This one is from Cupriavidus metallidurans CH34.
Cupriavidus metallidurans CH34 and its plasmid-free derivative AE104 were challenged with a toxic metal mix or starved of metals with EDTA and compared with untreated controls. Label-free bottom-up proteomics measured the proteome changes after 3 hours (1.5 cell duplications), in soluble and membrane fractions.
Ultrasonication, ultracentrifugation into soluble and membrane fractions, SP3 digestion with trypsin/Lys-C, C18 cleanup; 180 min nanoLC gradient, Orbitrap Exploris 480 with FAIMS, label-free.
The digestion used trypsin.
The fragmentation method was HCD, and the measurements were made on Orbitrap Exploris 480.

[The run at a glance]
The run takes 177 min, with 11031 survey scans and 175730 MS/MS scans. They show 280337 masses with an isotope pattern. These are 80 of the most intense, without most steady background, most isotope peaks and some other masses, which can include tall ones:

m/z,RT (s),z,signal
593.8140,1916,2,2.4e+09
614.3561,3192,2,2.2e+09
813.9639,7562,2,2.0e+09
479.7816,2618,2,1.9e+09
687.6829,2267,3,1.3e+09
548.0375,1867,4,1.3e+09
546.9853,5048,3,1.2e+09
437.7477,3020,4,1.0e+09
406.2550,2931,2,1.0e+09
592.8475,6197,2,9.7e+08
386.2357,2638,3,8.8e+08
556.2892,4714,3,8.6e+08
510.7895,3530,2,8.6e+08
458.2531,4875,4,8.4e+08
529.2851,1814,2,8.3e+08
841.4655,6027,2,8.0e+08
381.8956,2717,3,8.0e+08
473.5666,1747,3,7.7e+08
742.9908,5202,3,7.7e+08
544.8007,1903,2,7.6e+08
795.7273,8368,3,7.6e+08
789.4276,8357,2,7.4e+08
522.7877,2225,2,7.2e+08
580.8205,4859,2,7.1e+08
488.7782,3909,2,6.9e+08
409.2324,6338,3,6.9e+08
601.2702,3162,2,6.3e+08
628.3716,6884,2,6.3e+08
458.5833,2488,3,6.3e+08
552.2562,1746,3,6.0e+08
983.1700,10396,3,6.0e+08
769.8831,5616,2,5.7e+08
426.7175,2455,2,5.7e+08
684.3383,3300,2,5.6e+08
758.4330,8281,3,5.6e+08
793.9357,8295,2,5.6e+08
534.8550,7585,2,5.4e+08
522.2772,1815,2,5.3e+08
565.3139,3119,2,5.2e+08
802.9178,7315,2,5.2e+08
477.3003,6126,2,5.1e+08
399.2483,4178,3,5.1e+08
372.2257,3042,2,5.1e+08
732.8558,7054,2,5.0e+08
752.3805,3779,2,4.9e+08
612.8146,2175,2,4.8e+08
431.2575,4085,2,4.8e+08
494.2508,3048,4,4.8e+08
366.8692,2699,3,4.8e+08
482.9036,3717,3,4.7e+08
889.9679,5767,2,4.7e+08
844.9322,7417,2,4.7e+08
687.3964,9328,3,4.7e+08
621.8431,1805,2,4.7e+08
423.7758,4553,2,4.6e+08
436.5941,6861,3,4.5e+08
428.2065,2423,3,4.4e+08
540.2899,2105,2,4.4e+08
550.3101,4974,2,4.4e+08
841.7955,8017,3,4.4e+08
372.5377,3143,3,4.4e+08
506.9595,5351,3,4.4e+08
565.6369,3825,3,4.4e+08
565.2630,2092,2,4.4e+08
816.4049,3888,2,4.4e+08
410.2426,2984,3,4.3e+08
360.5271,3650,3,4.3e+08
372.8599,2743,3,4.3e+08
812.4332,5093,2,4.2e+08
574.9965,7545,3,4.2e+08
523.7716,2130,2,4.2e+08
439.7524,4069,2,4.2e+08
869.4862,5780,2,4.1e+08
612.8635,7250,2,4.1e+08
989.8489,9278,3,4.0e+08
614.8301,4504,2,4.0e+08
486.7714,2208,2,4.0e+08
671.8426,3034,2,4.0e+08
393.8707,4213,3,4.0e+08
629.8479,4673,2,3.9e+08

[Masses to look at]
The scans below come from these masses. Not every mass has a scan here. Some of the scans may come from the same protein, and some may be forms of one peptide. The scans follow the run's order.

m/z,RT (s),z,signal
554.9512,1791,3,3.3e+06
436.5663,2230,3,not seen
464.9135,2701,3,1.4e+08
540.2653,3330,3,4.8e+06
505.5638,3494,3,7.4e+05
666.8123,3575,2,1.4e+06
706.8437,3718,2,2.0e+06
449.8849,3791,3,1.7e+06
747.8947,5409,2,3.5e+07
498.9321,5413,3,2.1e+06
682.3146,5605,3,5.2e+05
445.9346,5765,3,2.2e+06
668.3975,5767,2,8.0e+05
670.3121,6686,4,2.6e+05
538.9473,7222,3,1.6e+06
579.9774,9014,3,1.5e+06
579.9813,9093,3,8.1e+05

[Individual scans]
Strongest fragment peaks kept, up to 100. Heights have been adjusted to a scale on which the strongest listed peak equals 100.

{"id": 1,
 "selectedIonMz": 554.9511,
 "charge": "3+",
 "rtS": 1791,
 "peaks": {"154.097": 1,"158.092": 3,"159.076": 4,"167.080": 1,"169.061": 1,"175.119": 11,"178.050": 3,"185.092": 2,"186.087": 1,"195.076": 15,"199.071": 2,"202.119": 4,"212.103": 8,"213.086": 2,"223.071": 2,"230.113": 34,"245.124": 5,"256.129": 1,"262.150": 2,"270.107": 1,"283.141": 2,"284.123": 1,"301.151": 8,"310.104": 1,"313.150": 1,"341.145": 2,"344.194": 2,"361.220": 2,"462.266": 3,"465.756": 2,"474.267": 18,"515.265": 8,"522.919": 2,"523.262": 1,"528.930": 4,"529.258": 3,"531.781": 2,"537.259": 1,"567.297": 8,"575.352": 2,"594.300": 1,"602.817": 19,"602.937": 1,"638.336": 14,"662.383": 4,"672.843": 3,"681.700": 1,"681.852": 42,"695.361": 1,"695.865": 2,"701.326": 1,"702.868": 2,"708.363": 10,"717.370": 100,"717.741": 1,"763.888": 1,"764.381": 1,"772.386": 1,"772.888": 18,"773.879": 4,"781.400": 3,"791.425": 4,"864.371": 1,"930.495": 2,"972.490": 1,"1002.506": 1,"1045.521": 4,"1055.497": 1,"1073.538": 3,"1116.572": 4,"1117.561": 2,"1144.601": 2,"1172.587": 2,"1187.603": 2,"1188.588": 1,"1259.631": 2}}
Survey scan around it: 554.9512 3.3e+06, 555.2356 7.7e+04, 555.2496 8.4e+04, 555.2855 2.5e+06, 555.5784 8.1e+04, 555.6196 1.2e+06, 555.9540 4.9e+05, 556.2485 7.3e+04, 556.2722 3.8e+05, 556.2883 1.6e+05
Labelled peaks: 175.119 = y1 +R | 262.150 = y2 +S | 361.220 = y3 +V | 462.266 = y4 +T | 575.352 = y5 +L | 662.383 = y6 +S | 791.425 = y7 +E | 474.267 = y8++ +R | 531.781 = y9++ +D | 567.297 = y10++ +A | 602.817 = y11++ +A | 638.336 = y12++ +A | 681.852 = y13++ +S | 717.370 = y14++ +A | 781.400 = y15++ +Q | 230.113 = b2 +TQ | 301.151 = b3 +A | 158.092 = y1-NH3 | 245.124 = y2-NH3 | 344.194 = y3-NH3 | 930.495 = y8-NH3 | 465.756 = y8-NH3++ | 1045.521 = y9-NH3 | 523.262 = y9-NH3++ | 1116.572 = y10-NH3 | 1187.603 = y11-NH3 | 594.300 = y11-NH3++ | 672.843 = y13-H2O++ | 708.363 = y14-H2O++ | 772.888 = y15-NH3++ | 212.103 = b2-H2O | 213.086 = b2-NH3 | 283.141 = b3-H2O | 284.123 = b3-NH3 | 202.119 = a2 | 159.076 = internal-AS
Ranked matches: {"TQASAAADRESLTVSR": "99%"}

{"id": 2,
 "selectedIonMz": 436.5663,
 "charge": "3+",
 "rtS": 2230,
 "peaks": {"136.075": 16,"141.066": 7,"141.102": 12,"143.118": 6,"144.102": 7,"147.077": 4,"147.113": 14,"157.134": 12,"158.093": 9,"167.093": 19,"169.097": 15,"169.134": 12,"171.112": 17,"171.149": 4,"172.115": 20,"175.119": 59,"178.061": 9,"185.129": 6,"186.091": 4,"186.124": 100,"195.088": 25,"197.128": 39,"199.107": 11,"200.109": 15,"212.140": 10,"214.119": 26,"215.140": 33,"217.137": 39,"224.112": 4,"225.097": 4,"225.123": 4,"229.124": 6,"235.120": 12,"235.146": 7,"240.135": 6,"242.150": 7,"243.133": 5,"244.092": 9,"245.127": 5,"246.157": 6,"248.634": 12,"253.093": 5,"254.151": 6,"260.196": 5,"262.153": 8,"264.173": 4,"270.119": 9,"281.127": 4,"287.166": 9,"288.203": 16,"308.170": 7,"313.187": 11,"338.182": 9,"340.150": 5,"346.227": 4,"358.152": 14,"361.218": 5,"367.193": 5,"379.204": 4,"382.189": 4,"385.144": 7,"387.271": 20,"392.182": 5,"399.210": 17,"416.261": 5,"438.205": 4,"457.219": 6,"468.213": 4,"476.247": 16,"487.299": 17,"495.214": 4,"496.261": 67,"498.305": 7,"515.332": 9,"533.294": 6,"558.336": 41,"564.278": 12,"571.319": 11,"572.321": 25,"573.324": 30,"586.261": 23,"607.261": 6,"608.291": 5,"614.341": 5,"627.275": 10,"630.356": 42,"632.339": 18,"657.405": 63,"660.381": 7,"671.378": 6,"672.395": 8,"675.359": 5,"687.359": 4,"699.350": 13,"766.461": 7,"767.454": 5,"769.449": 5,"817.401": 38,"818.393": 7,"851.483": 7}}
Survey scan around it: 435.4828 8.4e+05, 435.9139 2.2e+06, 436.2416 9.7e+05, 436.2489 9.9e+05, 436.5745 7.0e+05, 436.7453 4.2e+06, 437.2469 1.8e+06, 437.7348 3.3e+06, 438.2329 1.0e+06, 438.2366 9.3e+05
Labelled peaks: 175.119 = y1 +R | 262.153 = y2 +S | 399.210 = y3 +H | 200.109 = y3++ | 496.261 = y4 +P | 248.634 = y4++ | 851.483 = y7 +EII | 195.088 = b2 +GH | 358.152 = b3 +Y | 457.219 = b4 +V | 586.261 = b5 +E | 699.350 = b6 +I | 158.093 = y1-NH3 | 245.127 = y2-NH3 | 382.189 = y3-NH3 | 167.093 = a2 | 392.182 = internal-YVE | 136.075 = imm Y
Ranked matches: {"GHYVEIIPHSR": "99%"}

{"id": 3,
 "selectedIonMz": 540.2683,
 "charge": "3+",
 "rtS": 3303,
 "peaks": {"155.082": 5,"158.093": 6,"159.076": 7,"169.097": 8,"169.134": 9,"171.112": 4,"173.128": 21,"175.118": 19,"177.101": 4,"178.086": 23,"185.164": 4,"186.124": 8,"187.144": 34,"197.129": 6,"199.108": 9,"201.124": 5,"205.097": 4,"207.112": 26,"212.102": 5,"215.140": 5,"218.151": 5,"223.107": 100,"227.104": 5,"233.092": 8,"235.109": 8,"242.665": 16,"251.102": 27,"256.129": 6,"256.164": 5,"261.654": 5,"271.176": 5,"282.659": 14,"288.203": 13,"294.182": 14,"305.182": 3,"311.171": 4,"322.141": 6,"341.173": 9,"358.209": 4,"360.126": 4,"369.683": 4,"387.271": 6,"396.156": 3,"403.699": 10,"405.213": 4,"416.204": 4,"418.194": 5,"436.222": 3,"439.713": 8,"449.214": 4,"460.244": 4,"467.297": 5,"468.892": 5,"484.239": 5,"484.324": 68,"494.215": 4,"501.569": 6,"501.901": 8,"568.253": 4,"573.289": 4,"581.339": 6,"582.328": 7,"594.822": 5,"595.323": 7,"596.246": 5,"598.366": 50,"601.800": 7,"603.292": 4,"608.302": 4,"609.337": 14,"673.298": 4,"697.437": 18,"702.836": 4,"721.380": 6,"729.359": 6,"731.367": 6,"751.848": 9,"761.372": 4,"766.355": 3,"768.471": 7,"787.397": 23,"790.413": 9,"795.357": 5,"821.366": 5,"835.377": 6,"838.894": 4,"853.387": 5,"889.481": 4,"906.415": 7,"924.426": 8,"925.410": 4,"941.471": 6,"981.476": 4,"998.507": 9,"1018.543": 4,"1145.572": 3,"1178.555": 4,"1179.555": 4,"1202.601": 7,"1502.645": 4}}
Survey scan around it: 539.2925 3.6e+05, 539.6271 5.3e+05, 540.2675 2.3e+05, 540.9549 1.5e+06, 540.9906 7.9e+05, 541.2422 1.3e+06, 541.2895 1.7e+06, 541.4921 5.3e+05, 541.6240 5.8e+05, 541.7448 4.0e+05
Labelled peaks: 358.209 = y4 | 790.413 = y7 +EFR | 889.481 = y8 +V | 1018.543 = y9 +E | 1178.555 = y10 +C(+57.02) | 702.836 = y12++ +PE | 468.892 = y12+++ | 215.140 = b2 +TI | 186.124 = y2-H2O | 197.129 = b2-H2O | 294.182 = b3-H2O | 187.144 = a2 | 1179.555 = y10 isotope
Ranked matches: {"TIPEC(+57.02)EVEFRPGGK": "80%", "something unlisted": "20%"}

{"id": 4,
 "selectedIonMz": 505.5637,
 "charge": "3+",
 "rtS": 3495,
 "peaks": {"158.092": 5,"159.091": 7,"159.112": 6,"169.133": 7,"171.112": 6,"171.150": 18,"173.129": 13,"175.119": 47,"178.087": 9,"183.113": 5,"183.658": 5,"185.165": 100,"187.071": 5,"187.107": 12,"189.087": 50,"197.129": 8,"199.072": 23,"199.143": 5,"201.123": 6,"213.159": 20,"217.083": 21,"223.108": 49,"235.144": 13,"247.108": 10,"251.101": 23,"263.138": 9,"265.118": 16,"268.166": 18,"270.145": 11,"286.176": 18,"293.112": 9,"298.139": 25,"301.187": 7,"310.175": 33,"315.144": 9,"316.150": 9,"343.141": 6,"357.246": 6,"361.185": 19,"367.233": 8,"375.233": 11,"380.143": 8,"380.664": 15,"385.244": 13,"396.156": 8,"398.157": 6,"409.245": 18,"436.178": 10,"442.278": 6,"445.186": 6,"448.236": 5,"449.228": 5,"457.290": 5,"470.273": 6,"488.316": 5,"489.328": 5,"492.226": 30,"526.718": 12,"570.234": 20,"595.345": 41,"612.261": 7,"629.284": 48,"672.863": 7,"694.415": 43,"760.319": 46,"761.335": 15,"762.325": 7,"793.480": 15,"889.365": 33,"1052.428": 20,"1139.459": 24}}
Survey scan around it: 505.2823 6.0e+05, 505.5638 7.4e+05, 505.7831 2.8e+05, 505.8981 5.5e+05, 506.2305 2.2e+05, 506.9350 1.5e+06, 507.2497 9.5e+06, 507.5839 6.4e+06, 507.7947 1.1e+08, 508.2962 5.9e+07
Labelled peaks: 175.119 = y1 +R | 361.185 = y3 +GE | 492.226 = y4 +M | 629.284 = y5 +H | 315.144 = y5++ | 760.319 = y6 +M | 380.664 = y6++ | 889.365 = y7 +E | 445.186 = y7++ | 1052.428 = y8 +Y | 526.718 = y8++ | 1139.459 = y9 +S | 570.234 = y9++ | 213.159 = b2 +LV | 158.092 = y1-NH3 | 612.261 = y5-NH3 | 436.178 = y7-H2O++ | 185.165 = a2 | 187.071 = internal-GE | 223.108 = internal-YS-CO | 235.144 = internal-VY-CO | 251.101 = internal-YS | 263.138 = internal-VY | 265.118 = internal-YE-CO | 293.112 = internal-YE | 380.143 = internal-SYE
Ranked matches: {"LVYSYEMHMGER": "99%"}

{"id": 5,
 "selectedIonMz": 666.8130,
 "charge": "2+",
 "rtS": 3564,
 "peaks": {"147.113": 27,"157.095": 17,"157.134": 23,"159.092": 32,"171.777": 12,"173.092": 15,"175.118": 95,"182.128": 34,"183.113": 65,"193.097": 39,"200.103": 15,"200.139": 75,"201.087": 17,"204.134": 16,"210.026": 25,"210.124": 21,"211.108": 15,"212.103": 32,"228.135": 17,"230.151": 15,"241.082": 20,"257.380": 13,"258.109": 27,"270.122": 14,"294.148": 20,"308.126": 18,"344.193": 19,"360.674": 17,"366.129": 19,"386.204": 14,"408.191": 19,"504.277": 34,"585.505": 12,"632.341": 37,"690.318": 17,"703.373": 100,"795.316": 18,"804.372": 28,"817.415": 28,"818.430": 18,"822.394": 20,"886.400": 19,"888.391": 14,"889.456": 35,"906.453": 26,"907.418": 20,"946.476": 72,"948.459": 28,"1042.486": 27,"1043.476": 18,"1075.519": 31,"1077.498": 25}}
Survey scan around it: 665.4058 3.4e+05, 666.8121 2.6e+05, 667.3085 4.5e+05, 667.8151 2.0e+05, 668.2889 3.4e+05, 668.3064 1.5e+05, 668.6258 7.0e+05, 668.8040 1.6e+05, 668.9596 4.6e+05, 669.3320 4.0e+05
Labelled peaks: 175.118 = y1 +R | 504.277 = y4 +TLD | 632.341 = y5 +Q | 703.373 = y6 +A | 889.456 = y7 +W | 946.476 = y8 +G | 1075.519 = y9 +E | 258.109 = b3 +GAE | 1043.476 = b10 | 386.204 = y3-NH3 | 159.092 = imm W
Ranked matches: {"GAEEGWAQTLDR": "99%"}

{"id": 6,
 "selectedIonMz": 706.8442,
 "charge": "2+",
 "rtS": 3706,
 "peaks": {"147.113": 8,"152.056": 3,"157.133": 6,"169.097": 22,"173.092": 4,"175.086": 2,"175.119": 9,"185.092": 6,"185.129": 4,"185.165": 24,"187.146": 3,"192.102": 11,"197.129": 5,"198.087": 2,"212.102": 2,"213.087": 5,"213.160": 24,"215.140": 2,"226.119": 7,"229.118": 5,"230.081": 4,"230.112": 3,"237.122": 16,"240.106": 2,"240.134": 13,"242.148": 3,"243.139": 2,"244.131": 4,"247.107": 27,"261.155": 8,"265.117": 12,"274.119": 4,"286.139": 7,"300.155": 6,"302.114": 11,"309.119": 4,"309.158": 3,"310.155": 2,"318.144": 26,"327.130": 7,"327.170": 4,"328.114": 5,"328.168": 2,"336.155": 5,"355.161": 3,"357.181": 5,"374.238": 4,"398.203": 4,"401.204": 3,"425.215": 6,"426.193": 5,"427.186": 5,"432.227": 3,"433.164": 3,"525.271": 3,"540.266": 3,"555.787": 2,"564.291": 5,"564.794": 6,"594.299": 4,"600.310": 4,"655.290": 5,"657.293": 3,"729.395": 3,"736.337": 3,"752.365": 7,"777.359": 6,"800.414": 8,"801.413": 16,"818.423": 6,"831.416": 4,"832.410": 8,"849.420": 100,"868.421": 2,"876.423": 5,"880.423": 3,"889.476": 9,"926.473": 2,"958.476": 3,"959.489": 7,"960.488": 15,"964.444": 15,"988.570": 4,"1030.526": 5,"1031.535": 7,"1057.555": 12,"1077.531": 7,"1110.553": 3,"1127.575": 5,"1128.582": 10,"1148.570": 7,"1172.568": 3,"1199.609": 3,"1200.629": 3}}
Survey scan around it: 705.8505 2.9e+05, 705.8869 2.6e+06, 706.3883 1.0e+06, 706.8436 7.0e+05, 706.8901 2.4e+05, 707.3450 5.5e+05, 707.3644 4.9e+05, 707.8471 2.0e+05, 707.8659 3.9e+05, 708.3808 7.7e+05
Labelled peaks: 175.119 = y1 +R | 594.299 = y5 | 752.365 = y7 +SA | 849.420 = y8 +P | 425.215 = y8++ | 964.444 = y9 +D | 1077.531 = y10 +L | 1148.570 = y11 +A | 265.117 = b2 +YT | 336.155 = b3 +A | 831.416 = y8-H2O | 247.107 = b2-H2O | 318.144 = b3-H2O | 237.122 = a2 | 300.155 = internal-ALD | 401.204 = internal-TALD
Ranked matches: {"YTALDPSAGNFTR": "99%"}

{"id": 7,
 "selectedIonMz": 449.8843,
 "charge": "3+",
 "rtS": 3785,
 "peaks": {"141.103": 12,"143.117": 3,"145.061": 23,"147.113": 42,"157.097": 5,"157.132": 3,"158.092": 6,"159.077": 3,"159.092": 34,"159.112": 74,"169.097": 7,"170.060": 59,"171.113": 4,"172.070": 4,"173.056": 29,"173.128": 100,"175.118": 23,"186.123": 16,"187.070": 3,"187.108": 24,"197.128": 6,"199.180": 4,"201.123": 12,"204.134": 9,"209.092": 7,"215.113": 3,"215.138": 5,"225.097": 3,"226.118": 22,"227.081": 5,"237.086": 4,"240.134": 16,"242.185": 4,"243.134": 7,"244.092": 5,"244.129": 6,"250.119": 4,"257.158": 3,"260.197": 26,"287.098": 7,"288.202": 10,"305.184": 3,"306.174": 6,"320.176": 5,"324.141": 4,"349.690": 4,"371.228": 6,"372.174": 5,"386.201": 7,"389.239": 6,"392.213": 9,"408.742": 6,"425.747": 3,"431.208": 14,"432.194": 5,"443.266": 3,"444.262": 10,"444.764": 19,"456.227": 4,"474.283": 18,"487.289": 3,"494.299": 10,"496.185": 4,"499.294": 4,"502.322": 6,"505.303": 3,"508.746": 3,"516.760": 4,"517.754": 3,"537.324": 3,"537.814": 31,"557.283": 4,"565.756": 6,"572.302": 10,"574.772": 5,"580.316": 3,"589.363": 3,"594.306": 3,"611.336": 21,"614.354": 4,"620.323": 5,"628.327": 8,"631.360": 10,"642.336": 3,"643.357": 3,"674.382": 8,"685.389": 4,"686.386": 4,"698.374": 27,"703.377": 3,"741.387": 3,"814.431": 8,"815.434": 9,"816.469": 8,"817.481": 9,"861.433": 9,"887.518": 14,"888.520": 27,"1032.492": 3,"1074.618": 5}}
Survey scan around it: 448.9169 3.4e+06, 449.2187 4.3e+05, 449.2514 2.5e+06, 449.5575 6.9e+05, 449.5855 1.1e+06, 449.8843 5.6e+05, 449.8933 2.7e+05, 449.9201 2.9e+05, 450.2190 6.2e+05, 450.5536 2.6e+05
Labelled peaks: 175.118 = y1 +R | 288.202 = y2 +I | 474.283 = y3 +W | 611.336 = y4 +H | 306.174 = y4++ | 698.374 = y5 +S | 349.690 = y5++ | 861.433 = y6 +Y | 1032.492 = y8 +GN | 516.760 = y8++ | 201.123 = b2 +SL | 158.092 = y1-NH3 | 594.306 = y4-NH3 | 565.756 = y9-NH3++ | 173.128 = a2 | 287.098 = internal-DGN | 159.092 = imm W
Ranked matches: {"SLDGNYSHWIR": "99%"}

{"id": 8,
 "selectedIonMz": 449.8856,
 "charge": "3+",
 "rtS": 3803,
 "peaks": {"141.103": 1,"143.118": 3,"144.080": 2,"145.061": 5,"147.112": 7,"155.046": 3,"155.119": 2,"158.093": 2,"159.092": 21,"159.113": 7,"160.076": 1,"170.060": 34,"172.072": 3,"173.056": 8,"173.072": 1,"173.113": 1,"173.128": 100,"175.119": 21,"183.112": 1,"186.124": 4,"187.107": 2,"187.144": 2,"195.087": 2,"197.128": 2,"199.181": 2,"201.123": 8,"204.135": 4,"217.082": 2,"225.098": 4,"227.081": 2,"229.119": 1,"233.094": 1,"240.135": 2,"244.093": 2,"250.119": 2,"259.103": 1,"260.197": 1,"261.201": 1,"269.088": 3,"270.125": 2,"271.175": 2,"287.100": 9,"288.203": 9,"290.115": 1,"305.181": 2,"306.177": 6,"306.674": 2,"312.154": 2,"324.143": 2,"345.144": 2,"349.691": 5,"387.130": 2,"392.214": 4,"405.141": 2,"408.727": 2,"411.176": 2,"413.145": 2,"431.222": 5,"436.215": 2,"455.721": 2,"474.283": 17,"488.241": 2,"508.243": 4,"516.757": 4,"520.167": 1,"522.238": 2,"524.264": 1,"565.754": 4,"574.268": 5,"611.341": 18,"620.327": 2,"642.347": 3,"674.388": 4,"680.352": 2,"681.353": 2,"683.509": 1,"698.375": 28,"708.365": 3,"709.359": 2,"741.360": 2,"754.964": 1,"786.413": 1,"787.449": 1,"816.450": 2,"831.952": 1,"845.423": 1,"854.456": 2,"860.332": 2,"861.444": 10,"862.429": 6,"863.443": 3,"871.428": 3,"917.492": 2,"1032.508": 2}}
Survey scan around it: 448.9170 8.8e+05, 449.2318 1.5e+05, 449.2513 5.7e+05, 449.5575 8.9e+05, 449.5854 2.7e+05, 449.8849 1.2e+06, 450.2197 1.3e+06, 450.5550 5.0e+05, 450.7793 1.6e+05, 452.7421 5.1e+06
Same precursor as scan 7 and at about the same time. Shared peaks include scan 7's y3, y4, y4++, y5, y5++, y6, y8 and y8++.
Labelled peaks: 175.119 = y1 +R | 288.203 = y2 +I | 474.283 = y3 +W | 611.341 = y4 +H | 306.177 = y4++ | 698.375 = y5 +S | 349.691 = y5++ | 861.444 = y6 +Y | 431.222 = y6++ | 488.241 = y7++ +N | 1032.508 = y8 +G | 516.757 = y8++ | 574.268 = y9++ +D | 201.123 = b2 +SL | 158.093 = y1-NH3 | 271.175 = y2-NH3 | 681.353 = y5-NH3 | 508.243 = y8-NH3++ | 565.754 = y9-NH3++ | 183.112 = b2-H2O | 173.128 = a2 | 145.061 = internal-DG-CO | 172.072 = internal-GN | 173.056 = internal-DG | 225.098 = internal-SH | 229.119 = internal-LD | 287.100 = internal-DGN | 324.143 = internal-HW | 411.176 = internal-SHW | 524.264 = internal-SHWI | 159.092 = imm W
Ranked matches: {"SLDGNYSHWIR": "99%"}

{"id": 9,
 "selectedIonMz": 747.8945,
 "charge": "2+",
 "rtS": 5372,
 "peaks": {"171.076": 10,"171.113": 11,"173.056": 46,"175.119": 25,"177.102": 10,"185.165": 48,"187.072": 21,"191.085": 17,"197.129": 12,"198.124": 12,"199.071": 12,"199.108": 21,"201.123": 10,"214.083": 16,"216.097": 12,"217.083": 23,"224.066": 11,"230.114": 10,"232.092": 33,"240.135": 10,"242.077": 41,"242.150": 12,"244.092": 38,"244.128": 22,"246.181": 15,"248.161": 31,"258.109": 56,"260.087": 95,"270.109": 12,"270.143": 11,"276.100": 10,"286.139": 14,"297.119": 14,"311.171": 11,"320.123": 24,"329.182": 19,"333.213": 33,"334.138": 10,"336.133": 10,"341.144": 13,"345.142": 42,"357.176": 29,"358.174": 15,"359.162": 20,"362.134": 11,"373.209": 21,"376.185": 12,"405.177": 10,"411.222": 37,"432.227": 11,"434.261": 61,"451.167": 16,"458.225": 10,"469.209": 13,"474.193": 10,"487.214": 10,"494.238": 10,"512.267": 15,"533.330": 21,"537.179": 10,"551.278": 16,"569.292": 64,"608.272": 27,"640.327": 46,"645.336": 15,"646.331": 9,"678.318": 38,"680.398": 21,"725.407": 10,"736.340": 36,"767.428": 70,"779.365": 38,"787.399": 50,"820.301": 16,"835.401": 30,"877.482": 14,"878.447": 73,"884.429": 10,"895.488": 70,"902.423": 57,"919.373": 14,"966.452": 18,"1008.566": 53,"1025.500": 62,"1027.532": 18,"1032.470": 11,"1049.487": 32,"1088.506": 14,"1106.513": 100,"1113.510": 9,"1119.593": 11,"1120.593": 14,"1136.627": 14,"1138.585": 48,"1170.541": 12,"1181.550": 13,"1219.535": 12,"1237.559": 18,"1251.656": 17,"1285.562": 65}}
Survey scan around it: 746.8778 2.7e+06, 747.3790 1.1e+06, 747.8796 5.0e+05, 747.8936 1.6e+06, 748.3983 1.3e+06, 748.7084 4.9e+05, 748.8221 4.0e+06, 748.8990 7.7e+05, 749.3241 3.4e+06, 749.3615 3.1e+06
Labelled peaks: 246.181 = y2 +VK | 333.213 = y3 +S | 434.261 = y4 +T | 533.330 = y5 +V | 680.398 = y6 +F | 767.428 = y7 +S | 895.488 = y8 +Q | 1008.566 = y9 +L | 1136.627 = y10 +Q | 1251.656 = y11 +D | 244.128 = b3 +AAT | 487.214 = b5 +DQ | 877.482 = y8-H2O | 341.144 = b4-H2O | 469.209 = b5-H2O | 311.171 = internal-LQS-H2O | 329.182 = internal-LQS | 345.142 = internal-TDQ | 357.176 = internal-DQL | 458.225 = internal-TDQL
Ranked matches: {"AATDQLQSFVTSVK": "99%"}

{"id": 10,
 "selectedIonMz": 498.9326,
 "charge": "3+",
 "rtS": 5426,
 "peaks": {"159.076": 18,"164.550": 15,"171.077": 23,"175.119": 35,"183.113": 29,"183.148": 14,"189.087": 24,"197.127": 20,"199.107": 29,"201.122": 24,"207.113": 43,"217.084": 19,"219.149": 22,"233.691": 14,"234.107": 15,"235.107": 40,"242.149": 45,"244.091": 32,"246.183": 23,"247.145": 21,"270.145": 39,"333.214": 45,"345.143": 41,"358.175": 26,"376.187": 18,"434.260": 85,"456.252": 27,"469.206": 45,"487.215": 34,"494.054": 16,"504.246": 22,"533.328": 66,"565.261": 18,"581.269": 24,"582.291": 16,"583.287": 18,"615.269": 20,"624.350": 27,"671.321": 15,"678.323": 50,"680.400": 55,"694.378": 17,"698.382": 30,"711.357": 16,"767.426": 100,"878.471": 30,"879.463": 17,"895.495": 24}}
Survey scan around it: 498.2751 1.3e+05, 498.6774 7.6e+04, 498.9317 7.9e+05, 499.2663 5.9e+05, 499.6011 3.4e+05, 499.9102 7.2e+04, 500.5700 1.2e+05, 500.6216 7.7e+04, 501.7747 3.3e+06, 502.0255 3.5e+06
Same neutral mass as scan 9, in a different charge state. The peaks in common include scan 9's b5, y2, y3, y4, y5, y6, y7 and y8.
Labelled peaks: 246.183 = y2 +VK | 333.214 = y3 +S | 434.260 = y4 +T | 533.328 = y5 +V | 680.400 = y6 +F | 767.426 = y7 +S | 895.495 = y8 +Q | 487.215 = b5 | 878.471 = y8-NH3 | 469.206 = b5-H2O | 582.291 = b6-H2O | 345.143 = internal-TDQ
Ranked matches: {"AATDQLQSFVTSVK": "99%"}

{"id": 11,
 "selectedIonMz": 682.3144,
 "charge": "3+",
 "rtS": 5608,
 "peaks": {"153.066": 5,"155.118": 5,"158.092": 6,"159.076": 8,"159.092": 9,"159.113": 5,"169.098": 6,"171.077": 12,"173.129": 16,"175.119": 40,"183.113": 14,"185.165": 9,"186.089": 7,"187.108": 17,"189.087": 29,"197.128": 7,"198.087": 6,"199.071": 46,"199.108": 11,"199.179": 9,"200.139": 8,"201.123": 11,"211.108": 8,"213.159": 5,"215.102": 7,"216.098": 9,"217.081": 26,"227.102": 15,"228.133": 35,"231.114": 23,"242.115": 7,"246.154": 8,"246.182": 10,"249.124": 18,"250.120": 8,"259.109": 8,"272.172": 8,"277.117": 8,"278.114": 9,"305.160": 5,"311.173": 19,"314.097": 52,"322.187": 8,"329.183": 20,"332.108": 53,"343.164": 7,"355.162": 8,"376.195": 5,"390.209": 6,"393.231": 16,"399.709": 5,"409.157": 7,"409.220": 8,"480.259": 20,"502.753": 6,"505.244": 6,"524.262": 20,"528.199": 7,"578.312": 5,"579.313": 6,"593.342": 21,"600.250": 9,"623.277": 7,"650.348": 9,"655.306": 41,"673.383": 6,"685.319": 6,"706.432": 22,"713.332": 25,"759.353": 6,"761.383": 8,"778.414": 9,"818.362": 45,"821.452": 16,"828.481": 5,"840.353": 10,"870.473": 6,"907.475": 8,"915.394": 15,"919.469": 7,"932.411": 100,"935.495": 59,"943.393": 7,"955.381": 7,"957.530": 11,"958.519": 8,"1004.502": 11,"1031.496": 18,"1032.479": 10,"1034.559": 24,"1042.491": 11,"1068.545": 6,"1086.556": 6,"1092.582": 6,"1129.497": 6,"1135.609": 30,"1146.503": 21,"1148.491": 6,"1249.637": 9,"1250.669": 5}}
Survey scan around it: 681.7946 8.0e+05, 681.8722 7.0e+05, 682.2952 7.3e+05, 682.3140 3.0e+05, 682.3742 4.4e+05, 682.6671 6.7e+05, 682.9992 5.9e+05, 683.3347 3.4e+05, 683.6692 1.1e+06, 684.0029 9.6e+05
Labelled peaks: 175.119 = y1 +R | 390.209 = y4 +AGS | 505.244 = y5 +D | 840.353 = y8 +GYD | 955.381 = y9 +D | 213.159 = b2 +LV | 158.092 = y1-NH3 | 685.319 = b6-NH3 | 185.165 = a2
Ranked matches: {"LVMTEQGAFLDGYDDAGSR": "55%", "something unlisted": "45%"}
Looks chimeric with: INTVNDLIAYAR (2+), giving 228.133 = b2 | 329.183 = b3 | 409.220 = y3 | 480.259 = y4 | 593.342 = y5 | 706.432 = y6 | 821.452 = y7 | 935.495 = y8 | 1034.559 = y9 | 1135.609 = y10

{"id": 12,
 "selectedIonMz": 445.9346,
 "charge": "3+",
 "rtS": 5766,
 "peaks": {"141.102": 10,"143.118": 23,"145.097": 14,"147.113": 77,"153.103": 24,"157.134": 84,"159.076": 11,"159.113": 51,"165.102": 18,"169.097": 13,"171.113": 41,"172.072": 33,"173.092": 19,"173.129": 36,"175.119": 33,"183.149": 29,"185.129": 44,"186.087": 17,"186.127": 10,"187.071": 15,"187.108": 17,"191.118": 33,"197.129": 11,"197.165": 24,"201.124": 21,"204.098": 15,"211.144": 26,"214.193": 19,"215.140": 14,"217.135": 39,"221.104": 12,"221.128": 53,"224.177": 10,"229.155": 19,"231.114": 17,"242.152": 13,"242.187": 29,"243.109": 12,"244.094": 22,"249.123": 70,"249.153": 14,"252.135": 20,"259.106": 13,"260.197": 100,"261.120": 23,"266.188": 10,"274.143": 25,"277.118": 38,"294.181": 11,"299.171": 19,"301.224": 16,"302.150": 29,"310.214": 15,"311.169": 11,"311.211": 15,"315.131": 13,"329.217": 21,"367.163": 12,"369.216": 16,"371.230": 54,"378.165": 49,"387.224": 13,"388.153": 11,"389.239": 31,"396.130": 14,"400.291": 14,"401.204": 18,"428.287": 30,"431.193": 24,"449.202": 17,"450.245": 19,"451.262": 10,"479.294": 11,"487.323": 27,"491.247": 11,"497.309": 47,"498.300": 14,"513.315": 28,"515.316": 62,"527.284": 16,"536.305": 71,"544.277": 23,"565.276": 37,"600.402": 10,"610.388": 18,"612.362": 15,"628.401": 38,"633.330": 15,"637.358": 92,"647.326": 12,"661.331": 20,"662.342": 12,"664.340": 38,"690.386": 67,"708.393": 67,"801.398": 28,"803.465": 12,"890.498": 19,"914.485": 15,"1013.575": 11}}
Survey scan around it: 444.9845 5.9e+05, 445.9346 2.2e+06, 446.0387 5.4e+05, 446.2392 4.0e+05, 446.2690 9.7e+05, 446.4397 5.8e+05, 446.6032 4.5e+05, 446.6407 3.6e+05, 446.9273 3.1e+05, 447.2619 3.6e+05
Labelled peaks: 147.113 = y1 +K | 260.197 = y2 +L | 389.239 = y3 +E | 536.305 = y4 +F | 637.358 = y5 +T | 708.393 = y6 +A | 242.187 = b2 +KI | 329.217 = b3 +S | 428.287 = b4 +V | 515.316 = b5 +S | 628.401 = b6 +L | 371.230 = y3-H2O | 690.386 = y6-H2O | 803.465 = y7-H2O | 890.498 = y8-H2O | 224.177 = b2-H2O | 311.211 = b3-H2O | 497.309 = b5-H2O | 610.388 = b6-H2O | 214.193 = a2 | 301.224 = a3 | 400.291 = a4 | 487.323 = a5 | 378.165 = internal-TFE | 387.224 = internal-ISVS | 449.202 = internal-ATFE | 491.247 = internal-TFEL
Ranked matches: {"KISVSLATFELK": "99%"}
Looks chimeric with: AFQM(+15.99)HPFKPLVLHVDFQR (5+), giving 175.119 = y1 | 450.245 = y3 | 565.276 = y4 | 664.340 = y5 | 801.398 = y6 | 914.485 = y7

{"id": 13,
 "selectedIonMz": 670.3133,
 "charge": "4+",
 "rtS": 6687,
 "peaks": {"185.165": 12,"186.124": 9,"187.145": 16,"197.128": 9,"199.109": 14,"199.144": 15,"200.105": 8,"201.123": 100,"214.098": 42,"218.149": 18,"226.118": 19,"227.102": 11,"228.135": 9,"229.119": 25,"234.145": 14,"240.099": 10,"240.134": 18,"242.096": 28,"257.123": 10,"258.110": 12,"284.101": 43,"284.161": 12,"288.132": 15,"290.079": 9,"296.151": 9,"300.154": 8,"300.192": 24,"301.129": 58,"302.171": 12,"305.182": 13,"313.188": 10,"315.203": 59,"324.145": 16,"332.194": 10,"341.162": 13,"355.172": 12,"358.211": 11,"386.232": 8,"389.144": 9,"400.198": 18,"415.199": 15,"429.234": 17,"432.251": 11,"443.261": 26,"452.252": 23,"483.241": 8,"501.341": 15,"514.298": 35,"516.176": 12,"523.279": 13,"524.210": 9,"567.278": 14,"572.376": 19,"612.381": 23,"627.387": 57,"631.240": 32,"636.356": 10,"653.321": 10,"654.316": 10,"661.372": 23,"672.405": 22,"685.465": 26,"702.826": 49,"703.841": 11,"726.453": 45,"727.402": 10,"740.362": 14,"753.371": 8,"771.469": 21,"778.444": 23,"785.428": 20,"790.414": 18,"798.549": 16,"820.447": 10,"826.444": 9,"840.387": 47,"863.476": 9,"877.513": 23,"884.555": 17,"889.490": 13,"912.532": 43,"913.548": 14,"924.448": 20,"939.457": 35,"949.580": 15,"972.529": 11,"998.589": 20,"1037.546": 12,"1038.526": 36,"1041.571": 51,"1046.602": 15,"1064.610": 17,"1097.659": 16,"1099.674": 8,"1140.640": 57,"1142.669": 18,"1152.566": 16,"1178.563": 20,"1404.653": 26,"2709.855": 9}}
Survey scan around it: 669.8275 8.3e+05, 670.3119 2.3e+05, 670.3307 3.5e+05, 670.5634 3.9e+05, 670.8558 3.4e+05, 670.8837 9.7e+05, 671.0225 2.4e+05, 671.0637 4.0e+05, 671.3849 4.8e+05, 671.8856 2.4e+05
Labelled peaks: 358.211 = y4 | 661.372 = y6 +FR | 790.414 = y7 +E | 889.490 = y8 +V | 1178.563 = y10 +C(+57.02)E | 654.316 = y11++ +E | 1404.653 = y12 +P | 702.826 = y12++ | 324.145 = b2 +HW | 631.240 = b4 +FC(+57.02) | 186.124 = y2-H2O | 227.102 = b3-H2O++ | 296.151 = a2
Ranked matches: {"HWFC(+57.02)PQGFTIPEC(+57.02)EVEFRPGGK": "90%"}
Looks chimeric with: TVVEWVLAGAPAK (2+), giving 201.123 = b2 | 218.149 = y2 | 300.192 = b3 | 315.203 = y3 | 429.234 = b4 | 443.261 = y5 | 514.298 = y6 | 726.453 = y8 | 912.532 = y9 | 1041.571 = y10 | 1140.640 = y11

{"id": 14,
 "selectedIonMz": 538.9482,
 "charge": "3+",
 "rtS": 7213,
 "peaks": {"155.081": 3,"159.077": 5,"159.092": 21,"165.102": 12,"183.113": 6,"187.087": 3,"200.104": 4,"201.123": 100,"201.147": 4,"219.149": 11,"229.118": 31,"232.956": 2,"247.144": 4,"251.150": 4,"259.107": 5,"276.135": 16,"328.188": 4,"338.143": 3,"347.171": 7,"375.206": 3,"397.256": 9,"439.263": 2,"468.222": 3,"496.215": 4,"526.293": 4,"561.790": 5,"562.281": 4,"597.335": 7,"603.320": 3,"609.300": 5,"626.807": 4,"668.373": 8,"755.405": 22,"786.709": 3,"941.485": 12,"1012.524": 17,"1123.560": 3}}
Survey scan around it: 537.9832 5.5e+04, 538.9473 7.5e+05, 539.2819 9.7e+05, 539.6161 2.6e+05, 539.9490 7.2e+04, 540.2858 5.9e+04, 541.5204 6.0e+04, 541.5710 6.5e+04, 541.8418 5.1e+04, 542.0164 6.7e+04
Labelled peaks: 397.256 = y3 +HLK | 526.293 = y4 +E | 597.335 = y5 +A | 668.373 = y6 +A | 755.405 = y7 +S | 941.485 = y8 +W | 1012.524 = y9 +A | 229.118 = b2 +DL | 328.188 = b3 +V | 603.320 = b5 +FQ | 1123.560 = y10-NH3 | 561.790 = y10-H2O++ | 562.281 = y10-NH3++ | 201.123 = a2 | 159.077 = internal-SA | 200.104 = internal-QA | 219.149 = internal-VF-CO | 247.144 = internal-VF | 251.150 = internal-HL | 276.135 = internal-FQ | 347.171 = internal-FQA | 375.206 = internal-VFQ | 159.092 = imm W
Ranked matches: {"DLVFQAWSAAEHLK": "99%"}

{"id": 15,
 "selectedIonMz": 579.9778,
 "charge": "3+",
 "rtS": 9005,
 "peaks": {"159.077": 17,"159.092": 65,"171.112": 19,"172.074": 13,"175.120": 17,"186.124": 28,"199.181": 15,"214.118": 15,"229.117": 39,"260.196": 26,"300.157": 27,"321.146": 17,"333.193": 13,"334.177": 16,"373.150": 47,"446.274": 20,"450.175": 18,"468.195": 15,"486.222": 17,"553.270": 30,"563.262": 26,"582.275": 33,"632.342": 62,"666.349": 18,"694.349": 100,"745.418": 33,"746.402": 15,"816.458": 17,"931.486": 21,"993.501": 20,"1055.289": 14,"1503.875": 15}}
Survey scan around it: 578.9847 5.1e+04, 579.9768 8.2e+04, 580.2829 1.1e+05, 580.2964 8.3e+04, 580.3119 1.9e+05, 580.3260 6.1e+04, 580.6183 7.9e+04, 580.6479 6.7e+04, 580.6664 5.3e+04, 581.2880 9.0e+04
Labelled peaks: 260.196 = y2 +LK | 446.274 = y3 +W | 632.342 = y5 +GE | 745.418 = y6 +I | 816.458 = y7 +A | 931.486 = y8 +D | 694.349 = b7 | 993.501 = b10 +LDA | 450.175 = b5-H2O | 171.112 = internal-GL | 229.117 = internal-LD | 300.157 = internal-LDA | 373.150 = internal-GEW | 159.092 = imm W
Ranked matches: {"EHGSGLLLDAIGEWLK": "90%"}

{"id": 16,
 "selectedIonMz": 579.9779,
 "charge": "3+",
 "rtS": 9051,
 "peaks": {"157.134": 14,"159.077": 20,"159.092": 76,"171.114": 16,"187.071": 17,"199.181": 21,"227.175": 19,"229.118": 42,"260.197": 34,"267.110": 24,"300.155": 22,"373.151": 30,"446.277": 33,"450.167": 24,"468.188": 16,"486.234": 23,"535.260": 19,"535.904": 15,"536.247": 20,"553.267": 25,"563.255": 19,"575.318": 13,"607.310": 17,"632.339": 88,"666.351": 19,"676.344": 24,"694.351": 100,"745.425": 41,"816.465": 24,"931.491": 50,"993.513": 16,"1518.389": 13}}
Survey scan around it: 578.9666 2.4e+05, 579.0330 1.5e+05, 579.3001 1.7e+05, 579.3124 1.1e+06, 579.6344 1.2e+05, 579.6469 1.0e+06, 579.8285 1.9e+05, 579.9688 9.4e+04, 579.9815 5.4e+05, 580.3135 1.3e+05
The same precursor as scan 15. Recurring here: scan 15's b7, b10, y2, y3, y5, y6, y7 and y8.
Labelled peaks: 260.197 = y2 +LK | 446.277 = y3 +W | 575.318 = y4 +E | 632.339 = y5 +G | 745.425 = y6 +I | 816.465 = y7 +A | 931.491 = y8 +D | 267.110 = b2 +EH | 468.188 = b5 +GSG | 694.351 = b7 +LL | 993.513 = b10 +LDA | 450.167 = b5-H2O | 563.255 = b6-H2O | 676.344 = b7-H2O | 159.077 = internal-DA-CO | 171.114 = internal-GL | 187.071 = internal-DA | 199.181 = internal-LL-CO | 227.175 = internal-LL | 229.118 = internal-LD | 300.155 = internal-LDA | 373.151 = internal-GEW | 486.234 = internal-IGEW | 159.092 = imm W
Ranked matches: {"EHGSGLLLDAIGEWLK": "99%"}

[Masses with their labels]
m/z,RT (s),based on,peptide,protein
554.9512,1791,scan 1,TQASAAADRESLTVSR,Activator of Hsp90 ATPase homologue 1/2-like C-terminal domain-containing protein (Q1LME9)
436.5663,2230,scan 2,GHYVEIIPHSR,Activator of Hsp90 ATPase homologue 1/2-like C-terminal domain-containing protein (Q1LME9)
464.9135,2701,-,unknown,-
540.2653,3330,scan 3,TIPEC(+57.02)EVEFRPGGK (uncertain),"Activator of Hsp90 ATPase homologue 1/2-like C-terminal domain-containing protein (Q1LME9), if the peptide is right"
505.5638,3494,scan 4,LVYSYEMHMGER,Activator of Hsp90 ATPase homologue 1/2-like C-terminal domain-containing protein (Q1LME9)
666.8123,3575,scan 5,GAEEGWAQTLDR,Activator of Hsp90 ATPase homologue 1/2-like C-terminal domain-containing protein (Q1LME9)
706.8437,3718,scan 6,YTALDPSAGNFTR,Activator of Hsp90 ATPase homologue 1/2-like C-terminal domain-containing protein (Q1LME9)
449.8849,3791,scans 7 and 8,SLDGNYSHWIR,Activator of Hsp90 ATPase homologue 1/2-like C-terminal domain-containing protein (Q1LME9)
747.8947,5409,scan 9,AATDQLQSFVTSVK,lolA
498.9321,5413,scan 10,AATDQLQSFVTSVK,lolA
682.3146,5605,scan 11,LVMTEQGAFLDGYDDAGSR (uncertain),"Activator of Hsp90 ATPase homologue 1/2-like C-terminal domain-containing protein (Q1LME9), if the peptide is right"
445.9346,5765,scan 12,KISVSLATFELK,Activator of Hsp90 ATPase homologue 1/2-like C-terminal domain-containing protein (Q1LME9)
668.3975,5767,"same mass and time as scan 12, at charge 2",KISVSLATFELK,Activator of Hsp90 ATPase homologue 1/2-like C-terminal domain-containing protein (Q1LME9)
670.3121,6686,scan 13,HWFC(+57.02)PQGFTIPEC(+57.02)EVEFRPGGK,Activator of Hsp90 ATPase homologue 1/2-like C-terminal domain-containing protein (Q1LME9)
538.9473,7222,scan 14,DLVFQAWSAAEHLK,Activator of Hsp90 ATPase homologue 1/2-like C-terminal domain-containing protein (Q1LME9)
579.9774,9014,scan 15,EHGSGLLLDAIGEWLK,Activator of Hsp90 ATPase homologue 1/2-like C-terminal domain-containing protein (Q1LME9)
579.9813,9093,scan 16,EHGSGLLLDAIGEWLK,Activator of Hsp90 ATPase homologue 1/2-like C-terminal domain-containing protein (Q1LME9)

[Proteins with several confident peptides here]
- Scans 1, 2, 4, 5, 6, 7, 8, 12, 13, 14, 15 and 16: 10 peptides of Activator of Hsp90 ATPase homologue 1/2-like C-terminal domain-containing protein (Rmet_1798, Q1LME9). These scans cover residues 14-29, 36-71, 78-99, 138-162, 259-282 and 309-324 of its 329 residues. Scans 3 and 11 may belong here too.